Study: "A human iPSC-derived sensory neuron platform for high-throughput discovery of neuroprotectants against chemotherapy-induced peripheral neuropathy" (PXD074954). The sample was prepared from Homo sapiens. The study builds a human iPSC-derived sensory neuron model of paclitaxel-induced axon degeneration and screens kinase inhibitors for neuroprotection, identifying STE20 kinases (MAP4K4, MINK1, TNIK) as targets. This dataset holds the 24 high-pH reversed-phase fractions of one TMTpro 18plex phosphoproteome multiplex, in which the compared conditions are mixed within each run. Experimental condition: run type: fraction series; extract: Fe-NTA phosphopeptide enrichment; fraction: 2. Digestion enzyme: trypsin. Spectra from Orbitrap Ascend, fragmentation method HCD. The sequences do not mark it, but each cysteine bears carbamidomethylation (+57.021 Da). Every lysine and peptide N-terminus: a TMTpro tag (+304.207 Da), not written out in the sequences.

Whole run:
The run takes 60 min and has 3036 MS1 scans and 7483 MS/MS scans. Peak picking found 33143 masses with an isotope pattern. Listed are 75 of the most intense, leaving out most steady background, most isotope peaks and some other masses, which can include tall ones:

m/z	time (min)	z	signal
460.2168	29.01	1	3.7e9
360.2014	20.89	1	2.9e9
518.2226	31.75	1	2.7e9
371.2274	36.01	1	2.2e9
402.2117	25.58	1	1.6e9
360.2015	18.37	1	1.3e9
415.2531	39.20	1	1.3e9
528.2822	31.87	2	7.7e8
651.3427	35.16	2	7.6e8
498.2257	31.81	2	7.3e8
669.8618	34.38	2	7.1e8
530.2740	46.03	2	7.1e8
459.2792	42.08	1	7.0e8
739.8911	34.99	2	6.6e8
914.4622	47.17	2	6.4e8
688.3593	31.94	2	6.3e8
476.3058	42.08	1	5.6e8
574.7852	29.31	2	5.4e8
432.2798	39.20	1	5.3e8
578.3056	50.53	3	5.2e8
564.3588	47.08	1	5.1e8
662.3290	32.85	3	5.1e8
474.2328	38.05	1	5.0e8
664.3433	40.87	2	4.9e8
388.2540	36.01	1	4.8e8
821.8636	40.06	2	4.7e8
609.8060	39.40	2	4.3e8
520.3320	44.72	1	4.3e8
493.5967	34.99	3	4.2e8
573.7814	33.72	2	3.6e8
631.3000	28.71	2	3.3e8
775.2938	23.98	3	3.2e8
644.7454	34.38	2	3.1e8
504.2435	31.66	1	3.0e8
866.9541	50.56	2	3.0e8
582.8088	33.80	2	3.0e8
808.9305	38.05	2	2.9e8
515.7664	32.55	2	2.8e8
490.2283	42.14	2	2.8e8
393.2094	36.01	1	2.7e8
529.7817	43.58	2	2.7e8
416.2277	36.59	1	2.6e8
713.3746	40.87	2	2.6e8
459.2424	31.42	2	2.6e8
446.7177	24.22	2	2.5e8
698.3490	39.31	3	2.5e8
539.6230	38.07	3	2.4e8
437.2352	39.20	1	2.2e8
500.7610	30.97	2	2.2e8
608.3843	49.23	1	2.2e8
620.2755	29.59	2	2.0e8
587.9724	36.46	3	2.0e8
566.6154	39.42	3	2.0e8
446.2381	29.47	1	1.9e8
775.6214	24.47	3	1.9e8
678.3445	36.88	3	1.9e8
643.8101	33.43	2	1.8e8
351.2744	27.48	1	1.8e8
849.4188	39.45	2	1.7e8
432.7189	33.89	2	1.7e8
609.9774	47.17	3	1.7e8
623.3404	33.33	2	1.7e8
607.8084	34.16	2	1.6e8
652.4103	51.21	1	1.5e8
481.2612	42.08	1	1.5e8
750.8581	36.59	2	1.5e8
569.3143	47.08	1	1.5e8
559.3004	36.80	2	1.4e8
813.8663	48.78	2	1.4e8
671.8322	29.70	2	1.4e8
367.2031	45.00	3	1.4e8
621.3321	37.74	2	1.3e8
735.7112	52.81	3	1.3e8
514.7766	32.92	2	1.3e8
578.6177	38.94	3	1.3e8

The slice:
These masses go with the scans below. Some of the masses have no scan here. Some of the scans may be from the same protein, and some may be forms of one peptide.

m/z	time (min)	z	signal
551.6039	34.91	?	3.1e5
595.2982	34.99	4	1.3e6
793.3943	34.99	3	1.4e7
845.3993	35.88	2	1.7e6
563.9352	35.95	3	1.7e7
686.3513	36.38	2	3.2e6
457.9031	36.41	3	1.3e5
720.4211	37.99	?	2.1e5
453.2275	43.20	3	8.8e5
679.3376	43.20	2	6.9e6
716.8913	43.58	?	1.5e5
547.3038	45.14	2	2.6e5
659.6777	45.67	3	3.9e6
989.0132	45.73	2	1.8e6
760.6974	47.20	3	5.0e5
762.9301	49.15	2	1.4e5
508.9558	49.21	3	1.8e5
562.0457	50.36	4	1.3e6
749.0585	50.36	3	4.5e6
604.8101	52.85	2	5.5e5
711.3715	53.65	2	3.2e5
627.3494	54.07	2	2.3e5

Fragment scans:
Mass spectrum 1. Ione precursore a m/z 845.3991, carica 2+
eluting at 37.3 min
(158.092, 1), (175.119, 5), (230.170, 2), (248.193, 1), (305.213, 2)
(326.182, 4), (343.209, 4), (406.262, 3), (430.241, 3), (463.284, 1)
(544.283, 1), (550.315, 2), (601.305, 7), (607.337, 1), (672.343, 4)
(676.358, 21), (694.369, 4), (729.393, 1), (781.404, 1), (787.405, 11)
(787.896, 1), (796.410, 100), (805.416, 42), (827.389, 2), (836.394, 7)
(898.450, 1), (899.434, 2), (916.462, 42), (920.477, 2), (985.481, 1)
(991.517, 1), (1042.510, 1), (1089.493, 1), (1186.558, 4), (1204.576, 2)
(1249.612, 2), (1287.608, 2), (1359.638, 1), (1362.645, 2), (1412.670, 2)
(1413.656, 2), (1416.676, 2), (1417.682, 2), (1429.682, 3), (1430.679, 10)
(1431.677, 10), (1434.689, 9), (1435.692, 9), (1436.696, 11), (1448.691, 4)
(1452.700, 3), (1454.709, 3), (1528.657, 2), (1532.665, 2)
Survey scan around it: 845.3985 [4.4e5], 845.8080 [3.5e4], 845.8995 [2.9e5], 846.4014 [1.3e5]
Top candidate: TGSGS[Phospho]PFAGNSPAR [high]
From: Zinc finger CCCH domain-containing protein 4 (ZC3H4, Q9UPT8)
Ions assigned:
ion	m/z
prec-H3PO4++	796.410
y(9)+	916.462
b(5)-H3PO4+	676.358
prec-H2O++	836.394
y(6)+	601.305
y(1)+	175.119
y(13)-H3PO4+	1186.558
y(7)+	672.343
y(3)-NH3+	326.182
y(3)+	343.209
b(1)+	406.262
y(4)+	430.241
cleaved tag	305.213
y(9)-NH3+	899.434
b(11)-H3PO4+	1249.612
b(3)+	550.315
b(7)-H3PO4+	920.477
y(10)-H3PO4+	985.481
y(11)-H3PO4+	1042.510
y(9)-H2O+	898.450
y(1)-NH3+	158.092
y(5)+	544.283
b(4)+	607.337
b(8)-H3PO4+	991.517
b(2)+	463.284
b(8)+	1089.493

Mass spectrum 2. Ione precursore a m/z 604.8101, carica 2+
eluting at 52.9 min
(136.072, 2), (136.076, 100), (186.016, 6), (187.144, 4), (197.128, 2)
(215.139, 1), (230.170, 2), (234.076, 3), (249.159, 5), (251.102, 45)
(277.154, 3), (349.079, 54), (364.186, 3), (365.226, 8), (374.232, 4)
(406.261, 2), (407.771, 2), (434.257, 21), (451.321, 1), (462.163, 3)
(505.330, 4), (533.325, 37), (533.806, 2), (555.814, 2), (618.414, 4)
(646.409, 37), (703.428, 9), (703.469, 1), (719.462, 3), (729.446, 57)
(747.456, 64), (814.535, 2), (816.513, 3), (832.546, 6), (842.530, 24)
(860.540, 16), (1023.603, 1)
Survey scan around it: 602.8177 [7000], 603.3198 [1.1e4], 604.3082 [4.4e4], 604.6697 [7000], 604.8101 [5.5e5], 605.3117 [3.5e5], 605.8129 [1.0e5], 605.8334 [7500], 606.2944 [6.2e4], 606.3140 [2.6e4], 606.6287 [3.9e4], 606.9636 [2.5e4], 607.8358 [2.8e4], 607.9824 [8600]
Top candidate: EVITIYS[Phospho] [high]
From: Solute carrier family 12 member 7 (SLC12A7, Q9Y666) (or a close relative)
Ions assigned:
ion	m/z
imm(Y)	136.076
b(4)+	747.456
b(4)-H2O+	729.446
y(2)+	349.079
y(2)-H3PO4+	251.102
b(3)+	646.409
b(2)+	533.325
b(5)-H2O+	842.530
b(1)+	434.257
b(5)+	860.540
a(5)+	832.546
y(1)+	186.016
int(IY-CO)	249.159
a(2)+	505.330
a(3)+	618.414
int(IT-CO)	187.144
a(4)+	719.462
y(3)+	462.163
y(3)-H3PO4+	364.186
int(IY)	277.154
int(IT-H2O)	197.128
a(1)+	406.261
int(IT)	215.139
b(6)+	1023.603

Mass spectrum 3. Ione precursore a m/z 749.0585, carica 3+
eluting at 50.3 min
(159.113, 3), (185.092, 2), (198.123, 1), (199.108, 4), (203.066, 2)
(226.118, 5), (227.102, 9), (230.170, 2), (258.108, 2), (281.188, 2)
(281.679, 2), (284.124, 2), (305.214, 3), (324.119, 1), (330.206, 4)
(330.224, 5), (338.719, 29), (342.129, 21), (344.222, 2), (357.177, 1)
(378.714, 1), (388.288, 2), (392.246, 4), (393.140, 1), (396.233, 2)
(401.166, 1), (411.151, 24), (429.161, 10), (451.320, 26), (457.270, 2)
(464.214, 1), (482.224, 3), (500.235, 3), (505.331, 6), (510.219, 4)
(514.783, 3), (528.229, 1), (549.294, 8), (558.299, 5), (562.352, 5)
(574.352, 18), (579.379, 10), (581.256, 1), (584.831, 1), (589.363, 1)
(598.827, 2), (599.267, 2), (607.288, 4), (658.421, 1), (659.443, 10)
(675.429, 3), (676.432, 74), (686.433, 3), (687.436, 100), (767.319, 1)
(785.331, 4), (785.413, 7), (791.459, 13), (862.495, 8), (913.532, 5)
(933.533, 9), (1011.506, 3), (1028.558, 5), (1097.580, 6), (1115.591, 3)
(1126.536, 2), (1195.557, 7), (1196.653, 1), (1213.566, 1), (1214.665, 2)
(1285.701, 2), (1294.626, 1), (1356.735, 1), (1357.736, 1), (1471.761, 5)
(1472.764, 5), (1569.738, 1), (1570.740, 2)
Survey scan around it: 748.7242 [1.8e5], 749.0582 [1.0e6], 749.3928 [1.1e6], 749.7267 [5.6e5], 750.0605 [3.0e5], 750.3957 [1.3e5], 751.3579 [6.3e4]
Top candidate: SLS[Phospho]IPEDSVAADPQK [high]
From: Isoform 6 of Spermatogenesis-associated protein 13 (SPATA13, Q96N96-6)
Ions assigned:
ion	m/z
b(4)-H3PO4+	687.436
y(3)+	676.432
y(3)++	338.719
y(1)+	451.320
int(PED)	342.129
b(3)-H3PO4+	574.352
y(4)+	791.459
y(2)+	579.379
int(PEDS)	429.161
int(PE)	227.102
y(6)+	933.533
y(5)+	862.495
b(8)-H2O+	1195.557
b(4)+	785.413
b(2)+	505.331
y(2)-NH3+	562.352
b(12)-H3PO4+ iso1	1472.764
b(12)-H3PO4+	1471.761
b(7)-H3PO4+	1028.558
int(PQ)	226.118
b(6)-H3PO4+	913.532
b(1)+	392.246
y(3)-NH3++	330.206
int(PE-CO)	199.108
b(8)-H3PO4+	1115.591
b(6)+	1011.506
cleaved tag	305.214
b(7)+	1126.536
int(DS)	203.066
y(4)++	396.233
int(PEDSVA)	599.267
int(AAD)	258.108
y(2)-NH3++	281.679
b(9)-H3PO4+	1214.665
b(10)-H3PO4+	1285.701
b(12)+ iso1	1570.740
int(ADP)	284.124
b(12)+	1569.738
int(PQ-CO)	198.123
int(PEDSV)	528.229
b(9)-H2O+	1294.626
int(VAAD)	357.177
b(11)-H3PO4+ iso1	1357.736
b(8)+	1213.566
b(11)-H3PO4+	1356.735
y(3)-H2O+	658.421
int(PED-H2O)	324.119

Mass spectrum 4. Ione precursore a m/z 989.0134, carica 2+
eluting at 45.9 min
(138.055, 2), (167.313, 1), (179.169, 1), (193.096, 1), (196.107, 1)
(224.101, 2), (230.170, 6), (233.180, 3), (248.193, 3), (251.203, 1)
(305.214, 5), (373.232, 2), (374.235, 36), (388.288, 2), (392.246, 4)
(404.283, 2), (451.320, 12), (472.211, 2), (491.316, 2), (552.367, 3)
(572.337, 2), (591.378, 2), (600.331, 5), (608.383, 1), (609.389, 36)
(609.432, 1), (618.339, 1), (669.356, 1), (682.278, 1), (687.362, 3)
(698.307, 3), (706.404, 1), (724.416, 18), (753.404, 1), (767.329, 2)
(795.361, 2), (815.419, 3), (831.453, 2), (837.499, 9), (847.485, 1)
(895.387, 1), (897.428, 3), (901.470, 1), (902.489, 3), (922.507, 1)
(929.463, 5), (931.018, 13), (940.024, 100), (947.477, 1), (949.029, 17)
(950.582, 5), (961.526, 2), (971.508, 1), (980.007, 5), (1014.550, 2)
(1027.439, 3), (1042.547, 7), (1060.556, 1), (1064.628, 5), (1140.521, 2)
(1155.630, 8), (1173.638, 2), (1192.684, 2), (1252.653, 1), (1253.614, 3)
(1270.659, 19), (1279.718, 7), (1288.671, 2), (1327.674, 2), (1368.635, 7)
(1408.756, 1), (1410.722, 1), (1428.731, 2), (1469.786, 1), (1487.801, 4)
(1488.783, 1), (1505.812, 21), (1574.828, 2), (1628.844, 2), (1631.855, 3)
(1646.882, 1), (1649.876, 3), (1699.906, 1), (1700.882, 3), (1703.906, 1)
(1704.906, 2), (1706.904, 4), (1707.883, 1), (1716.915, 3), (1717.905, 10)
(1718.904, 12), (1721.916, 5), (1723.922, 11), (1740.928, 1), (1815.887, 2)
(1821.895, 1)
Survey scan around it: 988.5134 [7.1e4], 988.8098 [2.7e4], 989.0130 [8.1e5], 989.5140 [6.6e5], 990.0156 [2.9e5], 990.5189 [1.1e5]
Top candidate: S[Phospho]PESQNLIDGTK [high]
From: Zinc finger protein 532 (ZNF532, Q9HCE3)
Ions assigned:
ion	m/z
prec-H3PO4++	940.024
y(3)+	609.389
y(11)+	1505.812
b(9)-H3PO4+	1270.659
y(4)+	724.416
y(1)+	451.320
y(5)+	837.499
b(8)-H3PO4+	1155.630
b(7)-H3PO4+	1042.547
y(9)+	1279.718
b(9)+	1368.635
y(7)+	1064.628
y(6)+	950.582
prec-H2O++	980.007
b(3)-H3PO4+	600.331
b(6)-H3PO4+	929.463
cleaved tag	305.214
y(11)-H2O+	1487.801
b(5)-H3PO4+	815.419
b(8)+	1253.614
b(3)+	698.307
b(6)+	1027.439
y(2)+	552.367
b(4)-H3PO4+	687.362
y(8)+	1192.684
b(7)+	1140.521
b(10)-H3PO4+	1327.674
y(3)-H2O+	591.378
b(11)-H3PO4+	1428.731
b(4)-H2O+	767.329
b(1)+	472.211
b(5)-H2O+	895.387
y(4)-H2O+	706.404
y(11)-NH3+	1488.783
y(10)+	1408.756
y(11)++	753.404

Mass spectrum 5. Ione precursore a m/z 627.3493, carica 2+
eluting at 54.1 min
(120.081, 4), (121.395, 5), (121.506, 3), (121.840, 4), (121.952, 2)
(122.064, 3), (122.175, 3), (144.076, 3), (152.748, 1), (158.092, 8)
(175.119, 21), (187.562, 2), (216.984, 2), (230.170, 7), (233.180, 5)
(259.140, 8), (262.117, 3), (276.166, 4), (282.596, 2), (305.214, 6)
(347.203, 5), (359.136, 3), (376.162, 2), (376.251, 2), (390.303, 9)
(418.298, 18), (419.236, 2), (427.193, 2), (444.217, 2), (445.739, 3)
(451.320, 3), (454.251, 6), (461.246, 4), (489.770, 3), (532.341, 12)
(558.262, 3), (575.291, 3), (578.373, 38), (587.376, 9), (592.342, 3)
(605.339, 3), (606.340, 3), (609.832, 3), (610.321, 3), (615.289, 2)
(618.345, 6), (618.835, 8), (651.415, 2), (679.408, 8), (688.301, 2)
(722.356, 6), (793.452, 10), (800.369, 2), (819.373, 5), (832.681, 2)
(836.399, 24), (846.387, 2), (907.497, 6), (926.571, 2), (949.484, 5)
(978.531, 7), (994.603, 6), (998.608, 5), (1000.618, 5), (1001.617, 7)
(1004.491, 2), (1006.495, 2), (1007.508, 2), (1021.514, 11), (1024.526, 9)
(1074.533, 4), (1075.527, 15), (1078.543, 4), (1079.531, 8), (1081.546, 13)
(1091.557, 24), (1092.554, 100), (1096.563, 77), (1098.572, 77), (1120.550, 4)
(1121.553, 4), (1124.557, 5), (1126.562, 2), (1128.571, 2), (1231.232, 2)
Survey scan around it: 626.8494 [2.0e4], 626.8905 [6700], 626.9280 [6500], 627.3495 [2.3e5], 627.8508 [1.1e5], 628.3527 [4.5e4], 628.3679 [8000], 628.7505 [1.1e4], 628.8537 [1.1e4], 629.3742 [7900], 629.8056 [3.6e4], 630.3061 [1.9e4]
Top candidate: INFNNATR [high]
From: Gamma-butyrobetaine dioxygenase (BBOX1, O75936)
Ions assigned:
ion	m/z
y(7)+	836.399
y(1)+	175.119
b(1)+	418.298
b(2)+	532.341
b(4)+	793.452
a(1)+	390.303
b(3)+	679.408
prec-NH3++	618.835
y(1)-NH3+	158.092
y(2)-NH3+	259.140
b(6)+	978.531
prec-H2O++	618.345
cleaved tag	305.214
b(5)+	907.497
y(6)+	722.356
y(7)-NH3+	819.373
y(3)+	347.203
imm(F)	120.081
y(2)+	276.166
y(4)+	461.246
y(5)+	575.291
y(5)-NH3+	558.262
y(4)-NH3+	444.217
a(3)+	651.415
int(NFN)	376.162

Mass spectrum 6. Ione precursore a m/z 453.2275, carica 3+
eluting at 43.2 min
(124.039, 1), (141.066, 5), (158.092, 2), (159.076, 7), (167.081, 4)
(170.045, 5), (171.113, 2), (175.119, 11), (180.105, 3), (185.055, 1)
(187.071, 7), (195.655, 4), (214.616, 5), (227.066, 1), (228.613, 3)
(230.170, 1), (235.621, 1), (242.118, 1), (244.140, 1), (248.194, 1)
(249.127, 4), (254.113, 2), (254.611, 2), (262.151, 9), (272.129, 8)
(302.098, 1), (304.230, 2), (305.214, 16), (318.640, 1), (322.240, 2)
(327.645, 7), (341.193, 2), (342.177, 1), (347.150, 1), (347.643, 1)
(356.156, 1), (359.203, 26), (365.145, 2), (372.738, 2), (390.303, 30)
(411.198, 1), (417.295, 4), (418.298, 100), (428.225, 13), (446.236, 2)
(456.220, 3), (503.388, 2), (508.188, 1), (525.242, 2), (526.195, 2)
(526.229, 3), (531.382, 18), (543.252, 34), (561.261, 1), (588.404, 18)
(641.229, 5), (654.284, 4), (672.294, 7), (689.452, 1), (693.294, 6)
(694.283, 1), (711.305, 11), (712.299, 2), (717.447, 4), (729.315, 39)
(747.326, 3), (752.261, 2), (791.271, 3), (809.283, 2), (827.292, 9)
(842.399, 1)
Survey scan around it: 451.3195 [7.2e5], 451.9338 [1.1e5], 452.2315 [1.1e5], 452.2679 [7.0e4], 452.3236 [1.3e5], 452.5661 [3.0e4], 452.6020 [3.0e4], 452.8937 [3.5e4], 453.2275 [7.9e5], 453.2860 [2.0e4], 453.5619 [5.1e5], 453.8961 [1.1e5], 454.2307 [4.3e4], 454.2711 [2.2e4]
Top candidate: IIGEDS[Phospho]PSR [high]
From: Nuclear receptor corepressor 2 (NCOR2, Q9Y618)
Ions assigned:
ion	m/z
b(1)+	418.298
y(7)-H3PO4+	729.315
y(5)-H3PO4+	543.252
a(1)+	390.303
y(3)+	359.203
b(2)+	531.382
b(3)+	588.404
cleaved tag	305.214
y(4)-H3PO4+	428.225
y(1)+	175.119
y(7)+	827.292
y(2)+	262.151
y(5)-H3PO4++	272.129
int(GE)	187.071
y(6)-H3PO4+	672.294
int(GE-CO)	159.076
y(5)+	641.229
y(4)-H3PO4++	214.616
b(4)+	717.447
y(3)++	180.105
a(2)+	503.388
y(3)-H2O+	341.193
int(IG)	171.113
y(7)-H2O+	809.283
y(6)-H2O+	752.261
y(1)-NH3+	158.092
y(3)-NH3+	342.177
y(8)-H3PO4+	842.399
a(4)+	689.452
y(2)-H2O+	244.140
y(4)-H2O+	508.188
int(GED)	302.098

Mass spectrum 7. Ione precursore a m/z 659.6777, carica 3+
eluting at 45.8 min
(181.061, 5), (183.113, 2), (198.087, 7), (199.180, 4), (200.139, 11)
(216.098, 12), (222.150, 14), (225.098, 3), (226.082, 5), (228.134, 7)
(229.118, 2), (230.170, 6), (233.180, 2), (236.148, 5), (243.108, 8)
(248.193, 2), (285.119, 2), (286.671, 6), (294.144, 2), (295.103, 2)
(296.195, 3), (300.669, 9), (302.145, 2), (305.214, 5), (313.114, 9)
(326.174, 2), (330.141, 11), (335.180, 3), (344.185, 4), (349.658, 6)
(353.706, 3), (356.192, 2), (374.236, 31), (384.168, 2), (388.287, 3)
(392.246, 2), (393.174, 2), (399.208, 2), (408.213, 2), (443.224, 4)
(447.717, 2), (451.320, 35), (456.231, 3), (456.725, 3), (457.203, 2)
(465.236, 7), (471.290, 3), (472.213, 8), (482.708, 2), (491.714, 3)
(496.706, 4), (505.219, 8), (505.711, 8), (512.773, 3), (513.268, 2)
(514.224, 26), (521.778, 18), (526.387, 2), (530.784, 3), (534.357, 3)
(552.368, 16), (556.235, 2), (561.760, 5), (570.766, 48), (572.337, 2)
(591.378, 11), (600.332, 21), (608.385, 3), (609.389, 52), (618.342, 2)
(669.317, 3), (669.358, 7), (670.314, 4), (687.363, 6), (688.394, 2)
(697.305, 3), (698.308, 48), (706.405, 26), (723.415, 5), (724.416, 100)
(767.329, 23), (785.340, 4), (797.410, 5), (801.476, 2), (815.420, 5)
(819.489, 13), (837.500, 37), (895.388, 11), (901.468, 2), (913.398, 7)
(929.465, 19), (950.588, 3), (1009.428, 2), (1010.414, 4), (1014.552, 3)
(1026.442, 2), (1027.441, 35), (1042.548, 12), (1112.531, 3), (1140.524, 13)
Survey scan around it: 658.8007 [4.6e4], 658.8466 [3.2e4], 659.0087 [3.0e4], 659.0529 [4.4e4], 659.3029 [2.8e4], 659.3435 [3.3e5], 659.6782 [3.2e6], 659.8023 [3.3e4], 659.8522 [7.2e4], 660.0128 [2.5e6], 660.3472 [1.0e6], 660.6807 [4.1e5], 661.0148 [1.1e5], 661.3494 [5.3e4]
The same neutral mass as scan 4, at another charge and at about the same time. Shared peaks include that scan's b(6)+, b(7)+, y(1)+, y(2)+, y(3)+, y(4)+, y(5)+ and y(6)+.
Top candidate: S[Phospho]PESQNLIDGTK [high]
From: Zinc finger protein 532 (ZNF532, Q9HCE3)
Ions assigned:
ion	m/z
y(4)+	724.416
y(3)+	609.389
b(3)+	698.308
y(5)+	837.500
y(1)+	451.320
b(6)+	1027.441
y(4)-H2O+	706.405
b(4)-H2O+	767.329
b(3)-H3PO4+	600.332
b(6)-H3PO4+	929.465
y(2)+	552.368
b(7)+	1140.524
y(5)-H2O+	819.489
int(SQ)	216.098
b(7)-H3PO4+	1042.548
int(NL-CO)	200.139
y(3)-H2O+	591.378
b(5)-H2O+	895.388
int(SQN)	330.141
b(1)+	472.213
int(QN)	243.108
int(SQ-H2O)	198.087
b(5)+	913.398
int(NL)	228.134
b(4)-H3PO4+	687.363
b(5)-H3PO4+	815.420
cleaved tag	305.214
b(4)+	785.340
b(6)-NH3+	1010.414
int(SQNL)	443.224
a(3)+	670.314
a(7)+	1112.531
y(4)-H2O++	353.706
y(2)-H2O+	534.357
int(PESQNL)	669.317
y(6)+	950.588
b(2)-H3PO4+	471.290
y(3)-H2O++	296.195
b(6)-H2O+	1009.428
int(PESQN)	556.235
int(ID)	229.118
int(QNL)	356.192

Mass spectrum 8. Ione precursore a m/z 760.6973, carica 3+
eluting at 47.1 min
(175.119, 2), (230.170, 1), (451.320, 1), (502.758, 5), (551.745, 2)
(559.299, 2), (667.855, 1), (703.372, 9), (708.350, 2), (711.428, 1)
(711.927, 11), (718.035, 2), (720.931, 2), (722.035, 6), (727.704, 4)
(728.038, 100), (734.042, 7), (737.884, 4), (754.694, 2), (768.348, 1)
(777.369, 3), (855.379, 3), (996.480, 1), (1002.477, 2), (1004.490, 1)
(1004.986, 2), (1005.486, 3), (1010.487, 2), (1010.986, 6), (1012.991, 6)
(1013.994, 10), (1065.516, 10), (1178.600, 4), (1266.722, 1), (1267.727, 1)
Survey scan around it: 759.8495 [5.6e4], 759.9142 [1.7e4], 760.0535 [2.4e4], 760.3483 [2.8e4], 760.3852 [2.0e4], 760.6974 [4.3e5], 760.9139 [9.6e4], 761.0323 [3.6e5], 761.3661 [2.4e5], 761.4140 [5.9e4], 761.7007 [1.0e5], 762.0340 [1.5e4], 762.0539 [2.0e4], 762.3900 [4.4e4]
Top candidate: SNSDS[Phospho]ARLPISSGSTSSSR [fairly high]
From: Adhesion G-protein coupled receptor G1 (ADGRG1, Q9Y653)
Ions assigned:
ion	m/z
prec-H3PO4+++	728.038
y(11)+	1065.516
y(14)++	703.372
b(7)-H3PO4++	502.758
y(15)-H3PO4++	737.884
y(12)+	1178.600
b(5)-H3PO4+	777.369
y(9)+	855.379
y(1)+	175.119
b(4)+	708.350
b(7)++	551.745
prec-H2O+++	754.694
b(8)-H3PO4++	559.299
y(13)++	667.855
y(8)+	768.348

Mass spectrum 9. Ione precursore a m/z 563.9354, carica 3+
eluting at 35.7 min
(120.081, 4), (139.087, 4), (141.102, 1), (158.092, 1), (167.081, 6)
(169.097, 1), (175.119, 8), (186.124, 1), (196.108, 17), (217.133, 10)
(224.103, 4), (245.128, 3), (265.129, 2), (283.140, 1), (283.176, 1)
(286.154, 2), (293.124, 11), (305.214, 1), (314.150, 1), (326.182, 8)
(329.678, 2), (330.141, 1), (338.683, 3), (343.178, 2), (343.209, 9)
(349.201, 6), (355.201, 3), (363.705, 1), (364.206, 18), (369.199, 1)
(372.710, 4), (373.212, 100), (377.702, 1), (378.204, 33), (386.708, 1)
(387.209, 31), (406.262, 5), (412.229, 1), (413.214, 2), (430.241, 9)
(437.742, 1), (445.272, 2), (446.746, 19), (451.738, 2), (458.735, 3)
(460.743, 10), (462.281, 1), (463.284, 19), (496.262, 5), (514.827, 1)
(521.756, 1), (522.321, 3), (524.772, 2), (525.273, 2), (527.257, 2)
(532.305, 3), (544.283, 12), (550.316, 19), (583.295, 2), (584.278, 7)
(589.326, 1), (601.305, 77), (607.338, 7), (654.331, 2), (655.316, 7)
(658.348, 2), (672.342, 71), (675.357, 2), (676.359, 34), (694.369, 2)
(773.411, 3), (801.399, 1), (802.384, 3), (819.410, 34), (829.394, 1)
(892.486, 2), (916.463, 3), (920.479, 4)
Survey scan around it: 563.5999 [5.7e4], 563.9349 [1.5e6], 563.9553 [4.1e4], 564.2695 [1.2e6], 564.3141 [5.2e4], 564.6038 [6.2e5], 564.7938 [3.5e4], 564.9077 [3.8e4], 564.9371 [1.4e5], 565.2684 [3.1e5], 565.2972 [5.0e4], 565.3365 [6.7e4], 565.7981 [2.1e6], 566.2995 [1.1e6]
The same neutral mass as scan 1, in a different charge state, but 2 min earlier. Shared peaks include that scan's b(4)+, y(1)+, y(3)+, y(4)+, y(5)+, y(6)+, y(7)+ and y(9)+.
Top candidate: TGSGS[Phospho]PFAGNSPAR [high]
From: Zinc finger CCCH domain-containing protein 4 (ZC3H4, Q9UPT8)
Ions assigned:
ion	m/z
y(6)+	601.305
y(7)+	672.342
y(8)+	819.410
b(5)-H3PO4+	676.359
b(2)+	463.284
b(3)+	550.316
y(5)+	544.283
int(PF-CO)	217.133
y(3)+	343.209
y(4)+	430.241
y(3)-NH3+	326.182
y(1)+	175.119
y(6)-NH3+	584.278
b(4)+	607.338
y(7)-NH3+	655.316
b(1)+	406.262
imm(F)	120.081
b(7)-H3PO4+	920.479
y(8)-NH3+	802.384
y(9)+	916.463
int(PF)	245.128
b(6)-H3PO4+	773.411
b(3)-H2O+	532.305
a(3)+	522.321
y(9)++	458.735
y(5)-NH3+	527.257
y(6)-H2O+	583.295
y(4)-NH3+	413.214
y(7)-H2O+	654.331
b(2)-H2O+	445.272
y(11)-H3PO4++	521.756
int(AGNS)	330.141
b(4)-H2O+	589.326
int(PA)	169.097
y(1)-NH3+	158.092
cleaved tag	305.214
int(PA-CO)	141.102
y(8)-H2O+	801.399
y(4)-H2O+	412.229

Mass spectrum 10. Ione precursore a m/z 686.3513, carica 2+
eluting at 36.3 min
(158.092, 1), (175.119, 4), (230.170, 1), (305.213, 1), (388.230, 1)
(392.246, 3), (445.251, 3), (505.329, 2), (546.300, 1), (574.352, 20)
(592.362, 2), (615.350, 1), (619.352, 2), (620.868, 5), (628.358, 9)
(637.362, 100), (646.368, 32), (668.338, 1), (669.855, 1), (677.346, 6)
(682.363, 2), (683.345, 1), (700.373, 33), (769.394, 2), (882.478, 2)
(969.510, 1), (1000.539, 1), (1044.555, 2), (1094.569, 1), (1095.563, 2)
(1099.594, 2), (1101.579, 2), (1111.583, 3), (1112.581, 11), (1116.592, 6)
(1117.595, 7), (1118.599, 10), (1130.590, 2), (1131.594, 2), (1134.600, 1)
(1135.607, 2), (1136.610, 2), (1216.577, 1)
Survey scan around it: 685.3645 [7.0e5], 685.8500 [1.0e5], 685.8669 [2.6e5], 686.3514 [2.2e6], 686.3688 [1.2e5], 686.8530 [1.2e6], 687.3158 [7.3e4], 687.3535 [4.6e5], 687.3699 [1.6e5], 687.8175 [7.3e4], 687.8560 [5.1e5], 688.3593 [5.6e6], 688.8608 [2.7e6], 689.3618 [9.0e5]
Top candidate: SLS[Phospho]PGTGGGVR [high]
From: PHD finger protein 1 (PHF1, O43189)
Ions assigned:
ion	m/z
prec-H3PO4++	637.362
y(8)+	700.373
b(3)-H3PO4+	574.352
prec-H2O++	677.346
y(1)+	175.119
b(1)+	392.246
y(5)+	445.251
y(8)-H2O+	682.363
y(10)-H3PO4+	882.478
b(2)+	505.329
y(8)-NH3+	683.345
y(1)-NH3+	158.092
y(6)+	546.300
b(9)-H3PO4+	1000.539
cleaved tag	305.213
y(4)+	388.230

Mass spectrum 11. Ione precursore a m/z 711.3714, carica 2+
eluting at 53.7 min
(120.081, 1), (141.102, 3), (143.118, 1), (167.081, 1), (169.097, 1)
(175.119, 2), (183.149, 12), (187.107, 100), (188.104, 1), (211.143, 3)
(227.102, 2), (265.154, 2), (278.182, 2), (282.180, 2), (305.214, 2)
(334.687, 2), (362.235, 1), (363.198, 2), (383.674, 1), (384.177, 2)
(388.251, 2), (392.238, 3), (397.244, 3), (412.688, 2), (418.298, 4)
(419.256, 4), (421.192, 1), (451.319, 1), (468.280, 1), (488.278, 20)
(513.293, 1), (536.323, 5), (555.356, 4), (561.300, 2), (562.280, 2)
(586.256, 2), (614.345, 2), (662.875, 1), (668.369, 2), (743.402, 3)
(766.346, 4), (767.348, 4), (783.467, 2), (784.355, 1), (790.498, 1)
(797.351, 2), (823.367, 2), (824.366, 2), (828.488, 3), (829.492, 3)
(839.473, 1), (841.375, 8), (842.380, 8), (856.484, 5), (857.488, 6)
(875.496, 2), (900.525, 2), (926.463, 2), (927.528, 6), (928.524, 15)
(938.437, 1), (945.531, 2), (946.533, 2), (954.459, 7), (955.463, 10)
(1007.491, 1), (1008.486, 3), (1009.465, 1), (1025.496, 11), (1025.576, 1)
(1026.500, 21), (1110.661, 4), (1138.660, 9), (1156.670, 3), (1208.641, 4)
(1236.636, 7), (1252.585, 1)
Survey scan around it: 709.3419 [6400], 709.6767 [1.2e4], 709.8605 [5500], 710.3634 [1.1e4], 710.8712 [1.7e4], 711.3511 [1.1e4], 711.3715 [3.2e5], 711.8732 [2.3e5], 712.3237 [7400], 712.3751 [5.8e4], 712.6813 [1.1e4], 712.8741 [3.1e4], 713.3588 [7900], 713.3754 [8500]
Top candidate: NS[Phospho]PTGLAPLPA [high]
From: Protein FAM193A (FAM193A, P78312)
Ions assigned:
ion	m/z
y(2)+	187.107
b(2)-H3PO4+	488.278
int(PL-CO)	183.149
b(7)+	1025.496
b(5)+ iso1	842.380
b(5)+	841.375
b(6)+	954.459
b(7)-H3PO4+	927.528
b(6)-H3PO4+	856.484
b(4)-H2O+	766.346
b(4)-H2O+ iso1	767.348
b(1)+	419.256
b(5)-H3PO4+	743.402
int(PL)	211.143
y(4)+	397.244
a(6)+	926.463
cleaved tag	305.214
b(5)-H2O+	823.367
b(2)+	586.256
y(3)-H2O+	282.180
b(4)+	784.355
y(5)+	468.280
y(2)-H2O+	169.097
b(7)-H2O+	1007.491

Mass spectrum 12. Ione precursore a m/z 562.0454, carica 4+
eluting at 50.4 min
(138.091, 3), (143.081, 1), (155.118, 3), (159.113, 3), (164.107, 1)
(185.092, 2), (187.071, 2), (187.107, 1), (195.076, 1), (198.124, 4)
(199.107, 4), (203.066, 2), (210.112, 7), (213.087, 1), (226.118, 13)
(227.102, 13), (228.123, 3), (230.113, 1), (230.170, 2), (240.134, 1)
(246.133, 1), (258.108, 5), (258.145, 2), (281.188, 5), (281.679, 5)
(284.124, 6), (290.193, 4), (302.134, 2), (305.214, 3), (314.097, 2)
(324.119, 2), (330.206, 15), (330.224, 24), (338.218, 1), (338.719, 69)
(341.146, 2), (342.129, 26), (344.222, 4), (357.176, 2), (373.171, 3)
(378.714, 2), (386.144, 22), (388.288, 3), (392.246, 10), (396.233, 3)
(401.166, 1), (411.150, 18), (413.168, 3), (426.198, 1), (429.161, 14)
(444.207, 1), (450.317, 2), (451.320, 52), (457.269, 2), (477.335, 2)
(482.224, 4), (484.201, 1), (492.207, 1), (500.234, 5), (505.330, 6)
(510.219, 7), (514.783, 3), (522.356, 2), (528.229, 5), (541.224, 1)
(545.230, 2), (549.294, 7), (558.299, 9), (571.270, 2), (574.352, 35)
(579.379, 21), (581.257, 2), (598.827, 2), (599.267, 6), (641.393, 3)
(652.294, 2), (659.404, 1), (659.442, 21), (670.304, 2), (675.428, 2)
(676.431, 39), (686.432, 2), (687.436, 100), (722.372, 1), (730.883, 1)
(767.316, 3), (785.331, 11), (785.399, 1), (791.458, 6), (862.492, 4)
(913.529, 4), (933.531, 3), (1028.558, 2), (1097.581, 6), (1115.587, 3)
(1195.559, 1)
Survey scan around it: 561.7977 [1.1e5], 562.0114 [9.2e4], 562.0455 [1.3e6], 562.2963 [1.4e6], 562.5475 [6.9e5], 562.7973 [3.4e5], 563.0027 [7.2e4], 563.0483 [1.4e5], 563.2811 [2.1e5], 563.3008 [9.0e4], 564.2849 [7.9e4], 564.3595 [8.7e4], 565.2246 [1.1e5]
The same neutral mass as scan 3, at another charge and at about the same time. Recurring here: that scan's y(1)+, y(2)+, y(3)+, y(3)++, y(4)+, y(4)++, y(5)+ and y(6)+.
Top candidate: SLS[Phospho]IPEDSVAADPQK [high]
From: Isoform 6 of Spermatogenesis-associated protein 13 (SPATA13, Q96N96-6)
Ions assigned:
ion	m/z
b(4)-H3PO4+	687.436
y(3)++	338.719
y(1)+	451.320
y(3)+	676.431
b(3)-H3PO4+	574.352
int(PED)	342.129
y(2)+	579.379
y(3)-NH3++	330.206
int(PEDS)	429.161
int(PQ)	226.118
int(PE)	227.102
b(1)+	392.246
b(2)+	505.330
int(PEDSVA)	599.267
int(ADP)	284.124
y(4)+	791.458
int(AAD)	258.108
y(2)-NH3++	281.679
int(PEDSV)	528.229
int(PE-CO)	199.107
b(6)-H3PO4+	913.529
int(PQ-CO)	198.124
y(5)+	862.492
y(2)++	290.193
b(8)-H3PO4+	1115.587
cleaved tag	305.214
y(4)++	396.233
y(6)+	933.531
int(SV-CO)	159.113
int(DSVA)	373.171
int(DP-CO)	185.092
b(7)-H3PO4+	1028.558
int(AD)	187.071
int(SVA)	258.145
int(DS)	203.066
a(2)+	477.335
int(DSV)	302.134
int(DPQ)	341.146
int(VAAD)	357.176
int(PED-H2O)	324.119
b(8)-H2O+	1195.559
int(SV)	187.107
int(AA)	143.081
int(DP)	213.087
y(3)-NH3+	659.404
y(11)++	730.883
int(SVA-H2O)	240.134
y(11)-NH3++	722.372

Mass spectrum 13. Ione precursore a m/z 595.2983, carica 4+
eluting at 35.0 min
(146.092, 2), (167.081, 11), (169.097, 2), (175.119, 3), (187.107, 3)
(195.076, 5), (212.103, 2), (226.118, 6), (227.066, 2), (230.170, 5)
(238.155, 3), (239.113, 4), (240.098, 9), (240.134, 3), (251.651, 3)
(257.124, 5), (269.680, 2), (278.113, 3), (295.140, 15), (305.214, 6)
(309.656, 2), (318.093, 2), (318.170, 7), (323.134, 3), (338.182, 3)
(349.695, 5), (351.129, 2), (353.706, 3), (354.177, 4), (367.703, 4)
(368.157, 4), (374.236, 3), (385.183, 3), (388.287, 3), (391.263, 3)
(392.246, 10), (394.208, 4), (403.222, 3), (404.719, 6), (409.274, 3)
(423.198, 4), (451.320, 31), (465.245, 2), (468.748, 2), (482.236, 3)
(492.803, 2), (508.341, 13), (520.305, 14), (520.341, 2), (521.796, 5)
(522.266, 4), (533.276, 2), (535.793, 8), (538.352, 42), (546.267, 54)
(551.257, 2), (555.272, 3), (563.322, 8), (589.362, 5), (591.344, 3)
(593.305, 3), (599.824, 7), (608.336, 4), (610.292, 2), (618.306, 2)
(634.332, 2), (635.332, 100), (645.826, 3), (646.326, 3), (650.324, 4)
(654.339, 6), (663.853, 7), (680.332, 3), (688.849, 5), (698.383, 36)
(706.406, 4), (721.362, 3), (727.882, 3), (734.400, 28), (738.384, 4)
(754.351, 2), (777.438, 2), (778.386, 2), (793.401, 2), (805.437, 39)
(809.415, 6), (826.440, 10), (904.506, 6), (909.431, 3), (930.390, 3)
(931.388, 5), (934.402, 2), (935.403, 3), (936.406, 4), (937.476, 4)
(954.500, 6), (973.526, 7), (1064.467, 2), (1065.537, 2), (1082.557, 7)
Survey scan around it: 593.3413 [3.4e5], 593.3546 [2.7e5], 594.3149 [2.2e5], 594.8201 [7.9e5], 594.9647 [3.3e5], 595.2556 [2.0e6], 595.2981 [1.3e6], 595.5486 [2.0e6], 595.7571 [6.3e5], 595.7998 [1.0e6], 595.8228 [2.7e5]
Top candidate: SQDVAVS[Phospho]PQQQQCSK [high]
From: Enhancer of mRNA-decapping protein 3 (EDC3, Q96F86)
Ions assigned:
ion	m/z
b(3)+	635.332
y(2)+	538.352
b(5)+	805.437
y(3)+	698.383
y(1)+	451.320
b(4)+	734.400
b(2)+	520.305
b(1)+	392.246
y(4)+	826.440
y(6)+	1082.557
b(7)-H3PO4+	973.526
y(4)-NH3+	809.415
y(8)++	654.339
y(5)+	954.500
int(PQ)	226.118
y(4)-H2O++	404.719
cleaved tag	305.214
b(6)+	904.506
y(9)-H3PO4++	688.849
int(QQ)	257.124
y(3)++	349.695
int(PQQ)	354.177
y(5)-NH3+	937.476
a(4)+	706.406
y(10)-H3PO4++	738.384
y(8)-NH3++ iso1	646.326
int(QQQ)	385.183
y(8)-NH3++	645.826
int(PQQQ)	482.236
y(6)-NH3+	1065.537
a(5)+	777.438
b(3)-NH3+	618.306
y(5)-H2O++	468.748
y(2)-H2O+	520.341
y(2)++	269.680
int(PQQQQ)	610.292

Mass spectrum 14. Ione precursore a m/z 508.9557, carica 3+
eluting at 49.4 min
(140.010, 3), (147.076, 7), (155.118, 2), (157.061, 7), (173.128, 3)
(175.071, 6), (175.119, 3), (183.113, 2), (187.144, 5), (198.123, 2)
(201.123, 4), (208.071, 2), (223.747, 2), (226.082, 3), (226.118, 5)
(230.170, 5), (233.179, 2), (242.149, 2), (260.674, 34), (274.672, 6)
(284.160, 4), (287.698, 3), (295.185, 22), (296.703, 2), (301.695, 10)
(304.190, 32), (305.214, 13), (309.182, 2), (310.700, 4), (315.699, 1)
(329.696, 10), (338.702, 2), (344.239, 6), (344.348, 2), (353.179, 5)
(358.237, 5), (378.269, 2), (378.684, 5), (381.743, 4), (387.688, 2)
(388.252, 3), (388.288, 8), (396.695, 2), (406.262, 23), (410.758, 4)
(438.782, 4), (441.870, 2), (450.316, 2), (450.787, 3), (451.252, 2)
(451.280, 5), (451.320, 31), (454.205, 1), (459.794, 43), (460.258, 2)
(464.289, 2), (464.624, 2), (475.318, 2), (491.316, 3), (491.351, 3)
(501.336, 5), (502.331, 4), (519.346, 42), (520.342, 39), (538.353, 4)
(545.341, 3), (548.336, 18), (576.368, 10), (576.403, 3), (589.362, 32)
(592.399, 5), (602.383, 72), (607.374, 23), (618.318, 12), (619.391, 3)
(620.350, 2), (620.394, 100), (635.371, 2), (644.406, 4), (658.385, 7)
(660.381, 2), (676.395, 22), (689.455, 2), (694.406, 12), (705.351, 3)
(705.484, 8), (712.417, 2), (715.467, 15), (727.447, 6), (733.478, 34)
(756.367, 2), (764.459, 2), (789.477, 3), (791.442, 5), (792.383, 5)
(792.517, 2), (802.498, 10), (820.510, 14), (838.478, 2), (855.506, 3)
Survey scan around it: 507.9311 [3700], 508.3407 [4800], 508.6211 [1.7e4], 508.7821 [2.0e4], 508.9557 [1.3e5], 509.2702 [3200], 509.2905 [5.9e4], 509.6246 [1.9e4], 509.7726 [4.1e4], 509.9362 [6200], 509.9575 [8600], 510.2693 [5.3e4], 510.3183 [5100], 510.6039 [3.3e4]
Top candidate: TLTLSSS[Phospho]K [high]
From: Calmodulin-regulated spectrin-associated protein 1 (CAMSAP1, Q5T5Y3)
Ions assigned:
ion	m/z
b(3)+	620.394
b(3)-H2O+	602.383
b(2)+	519.346
y(2)-H3PO4+	520.342
y(2)-H3PO4++	260.674
b(4)+	733.478
y(3)-H3PO4++	304.190
y(1)+	451.320
b(1)+	406.262
y(3)-H3PO4+	607.374
b(4)-H2O+	715.467
b(5)+	820.510
cleaved tag	305.214
y(2)+	618.318
y(4)-H3PO4+	694.406
b(5)-H2O+	802.498
a(4)+	705.484
int(SS-H2O)	157.061
int(SS-CO)	147.076
int(SS)	175.071
y(4)+	792.383
a(3)+	592.399
b(2)-H2O+	501.336
y(3)++	353.179
int(LS)	201.123
int(LS-CO)	173.128
a(2)+	491.351
y(3)+	705.351
a(5)+	792.517
int(LS-H2O)	183.113
y(4)++	396.695
a(1)+	378.269
y(4)-H2O++	387.688

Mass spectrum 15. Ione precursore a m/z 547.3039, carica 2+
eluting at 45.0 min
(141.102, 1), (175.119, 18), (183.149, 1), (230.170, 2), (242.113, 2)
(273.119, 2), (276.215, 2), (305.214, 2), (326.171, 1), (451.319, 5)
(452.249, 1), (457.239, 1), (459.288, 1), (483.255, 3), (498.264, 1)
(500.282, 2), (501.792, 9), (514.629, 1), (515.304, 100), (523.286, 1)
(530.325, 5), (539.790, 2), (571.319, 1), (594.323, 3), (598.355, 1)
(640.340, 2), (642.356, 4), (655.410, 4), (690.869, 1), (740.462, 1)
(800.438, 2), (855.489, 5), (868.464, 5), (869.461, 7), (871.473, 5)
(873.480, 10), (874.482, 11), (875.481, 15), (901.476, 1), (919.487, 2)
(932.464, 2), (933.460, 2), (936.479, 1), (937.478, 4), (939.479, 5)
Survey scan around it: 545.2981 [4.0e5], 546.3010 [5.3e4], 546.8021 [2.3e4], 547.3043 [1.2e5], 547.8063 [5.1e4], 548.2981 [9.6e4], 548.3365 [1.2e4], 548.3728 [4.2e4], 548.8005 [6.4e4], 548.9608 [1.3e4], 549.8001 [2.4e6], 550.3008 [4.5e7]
Top candidate: M[Oxidation]AAPIDR [medium]
From: Heterogeneous nuclear ribonucleoprotein M (HNRNPM, P52272), if the peptide is right
Ions assigned:
ion	m/z
prec-CH4SO++	515.304
y(1)+	175.119
b(6)-CH4SO+	855.489
b(3)-CH4SO+	530.325
y(6)+	642.356
b(3)+	594.323
y(4)-NH3+	483.255
b(6)+	919.487
y(4)+	500.282
cleaved tag	305.214
y(2)-NH3+	273.119
y(5)+	571.319
b(2)+	523.286
b(5)-CH4SO+	740.462
b(1)+	452.249
b(6)-H2O+	901.476
b(2)-CH4SO+	459.288

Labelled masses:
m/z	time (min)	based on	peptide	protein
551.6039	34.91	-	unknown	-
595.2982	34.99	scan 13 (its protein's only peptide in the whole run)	SQDVAVS[Phospho]PQQQQCSK	EDC3 (rests on one peptide)
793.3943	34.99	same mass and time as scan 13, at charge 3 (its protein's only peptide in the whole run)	SQDVAVS[Phospho]PQQQQCSK	EDC3 (rests on one peptide)
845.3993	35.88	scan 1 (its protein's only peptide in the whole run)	TGSGS[Phospho]PFAGNSPAR	ZC3H4 (rests on one peptide)
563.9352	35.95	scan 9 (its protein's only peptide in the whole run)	TGSGS[Phospho]PFAGNSPAR	ZC3H4 (rests on one peptide)
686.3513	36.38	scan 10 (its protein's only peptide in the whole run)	SLS[Phospho]PGTGGGVR	PHF1 (rests on one peptide)
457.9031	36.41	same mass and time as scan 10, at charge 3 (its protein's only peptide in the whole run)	SLS[Phospho]PGTGGGVR	PHF1 (rests on one peptide)
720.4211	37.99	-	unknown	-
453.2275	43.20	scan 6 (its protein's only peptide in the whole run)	IIGEDS[Phospho]PSR	NCOR2 (rests on one peptide)
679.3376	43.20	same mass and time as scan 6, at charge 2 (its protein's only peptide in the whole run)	IIGEDS[Phospho]PSR	NCOR2 (rests on one peptide)
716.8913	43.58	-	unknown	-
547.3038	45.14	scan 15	M[Oxidation]AAPIDR (uncertain)	HNRNPM, if the peptide is right
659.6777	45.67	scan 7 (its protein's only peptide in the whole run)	S[Phospho]PESQNLIDGTK	ZNF532 (rests on one peptide)
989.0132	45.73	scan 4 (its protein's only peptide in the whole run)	S[Phospho]PESQNLIDGTK	ZNF532 (rests on one peptide)
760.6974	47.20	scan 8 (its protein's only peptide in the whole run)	SNSDS[Phospho]ARLPISSGSTSSSR	ADGRG1 (rests on one peptide)
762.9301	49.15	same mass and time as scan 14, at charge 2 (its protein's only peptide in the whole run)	TLTLSSS[Phospho]K	CAMSAP1 (rests on one peptide)
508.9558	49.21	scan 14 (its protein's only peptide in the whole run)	TLTLSSS[Phospho]K	CAMSAP1 (rests on one peptide)
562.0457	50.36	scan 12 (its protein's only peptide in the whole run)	SLS[Phospho]IPEDSVAADPQK	SPATA13 (rests on one peptide)
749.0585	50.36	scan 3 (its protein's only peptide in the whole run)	SLS[Phospho]IPEDSVAADPQK	SPATA13 (rests on one peptide)
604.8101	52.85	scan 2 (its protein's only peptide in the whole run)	EVITIYS[Phospho]	SLC12A7 (or a close relative) (rests on one peptide)
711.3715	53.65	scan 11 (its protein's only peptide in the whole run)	NS[Phospho]PTGLAPLPA	FAM193A (rests on one peptide)
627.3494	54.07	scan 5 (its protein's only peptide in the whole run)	INFNNATR	BBOX1 (rests on one peptide)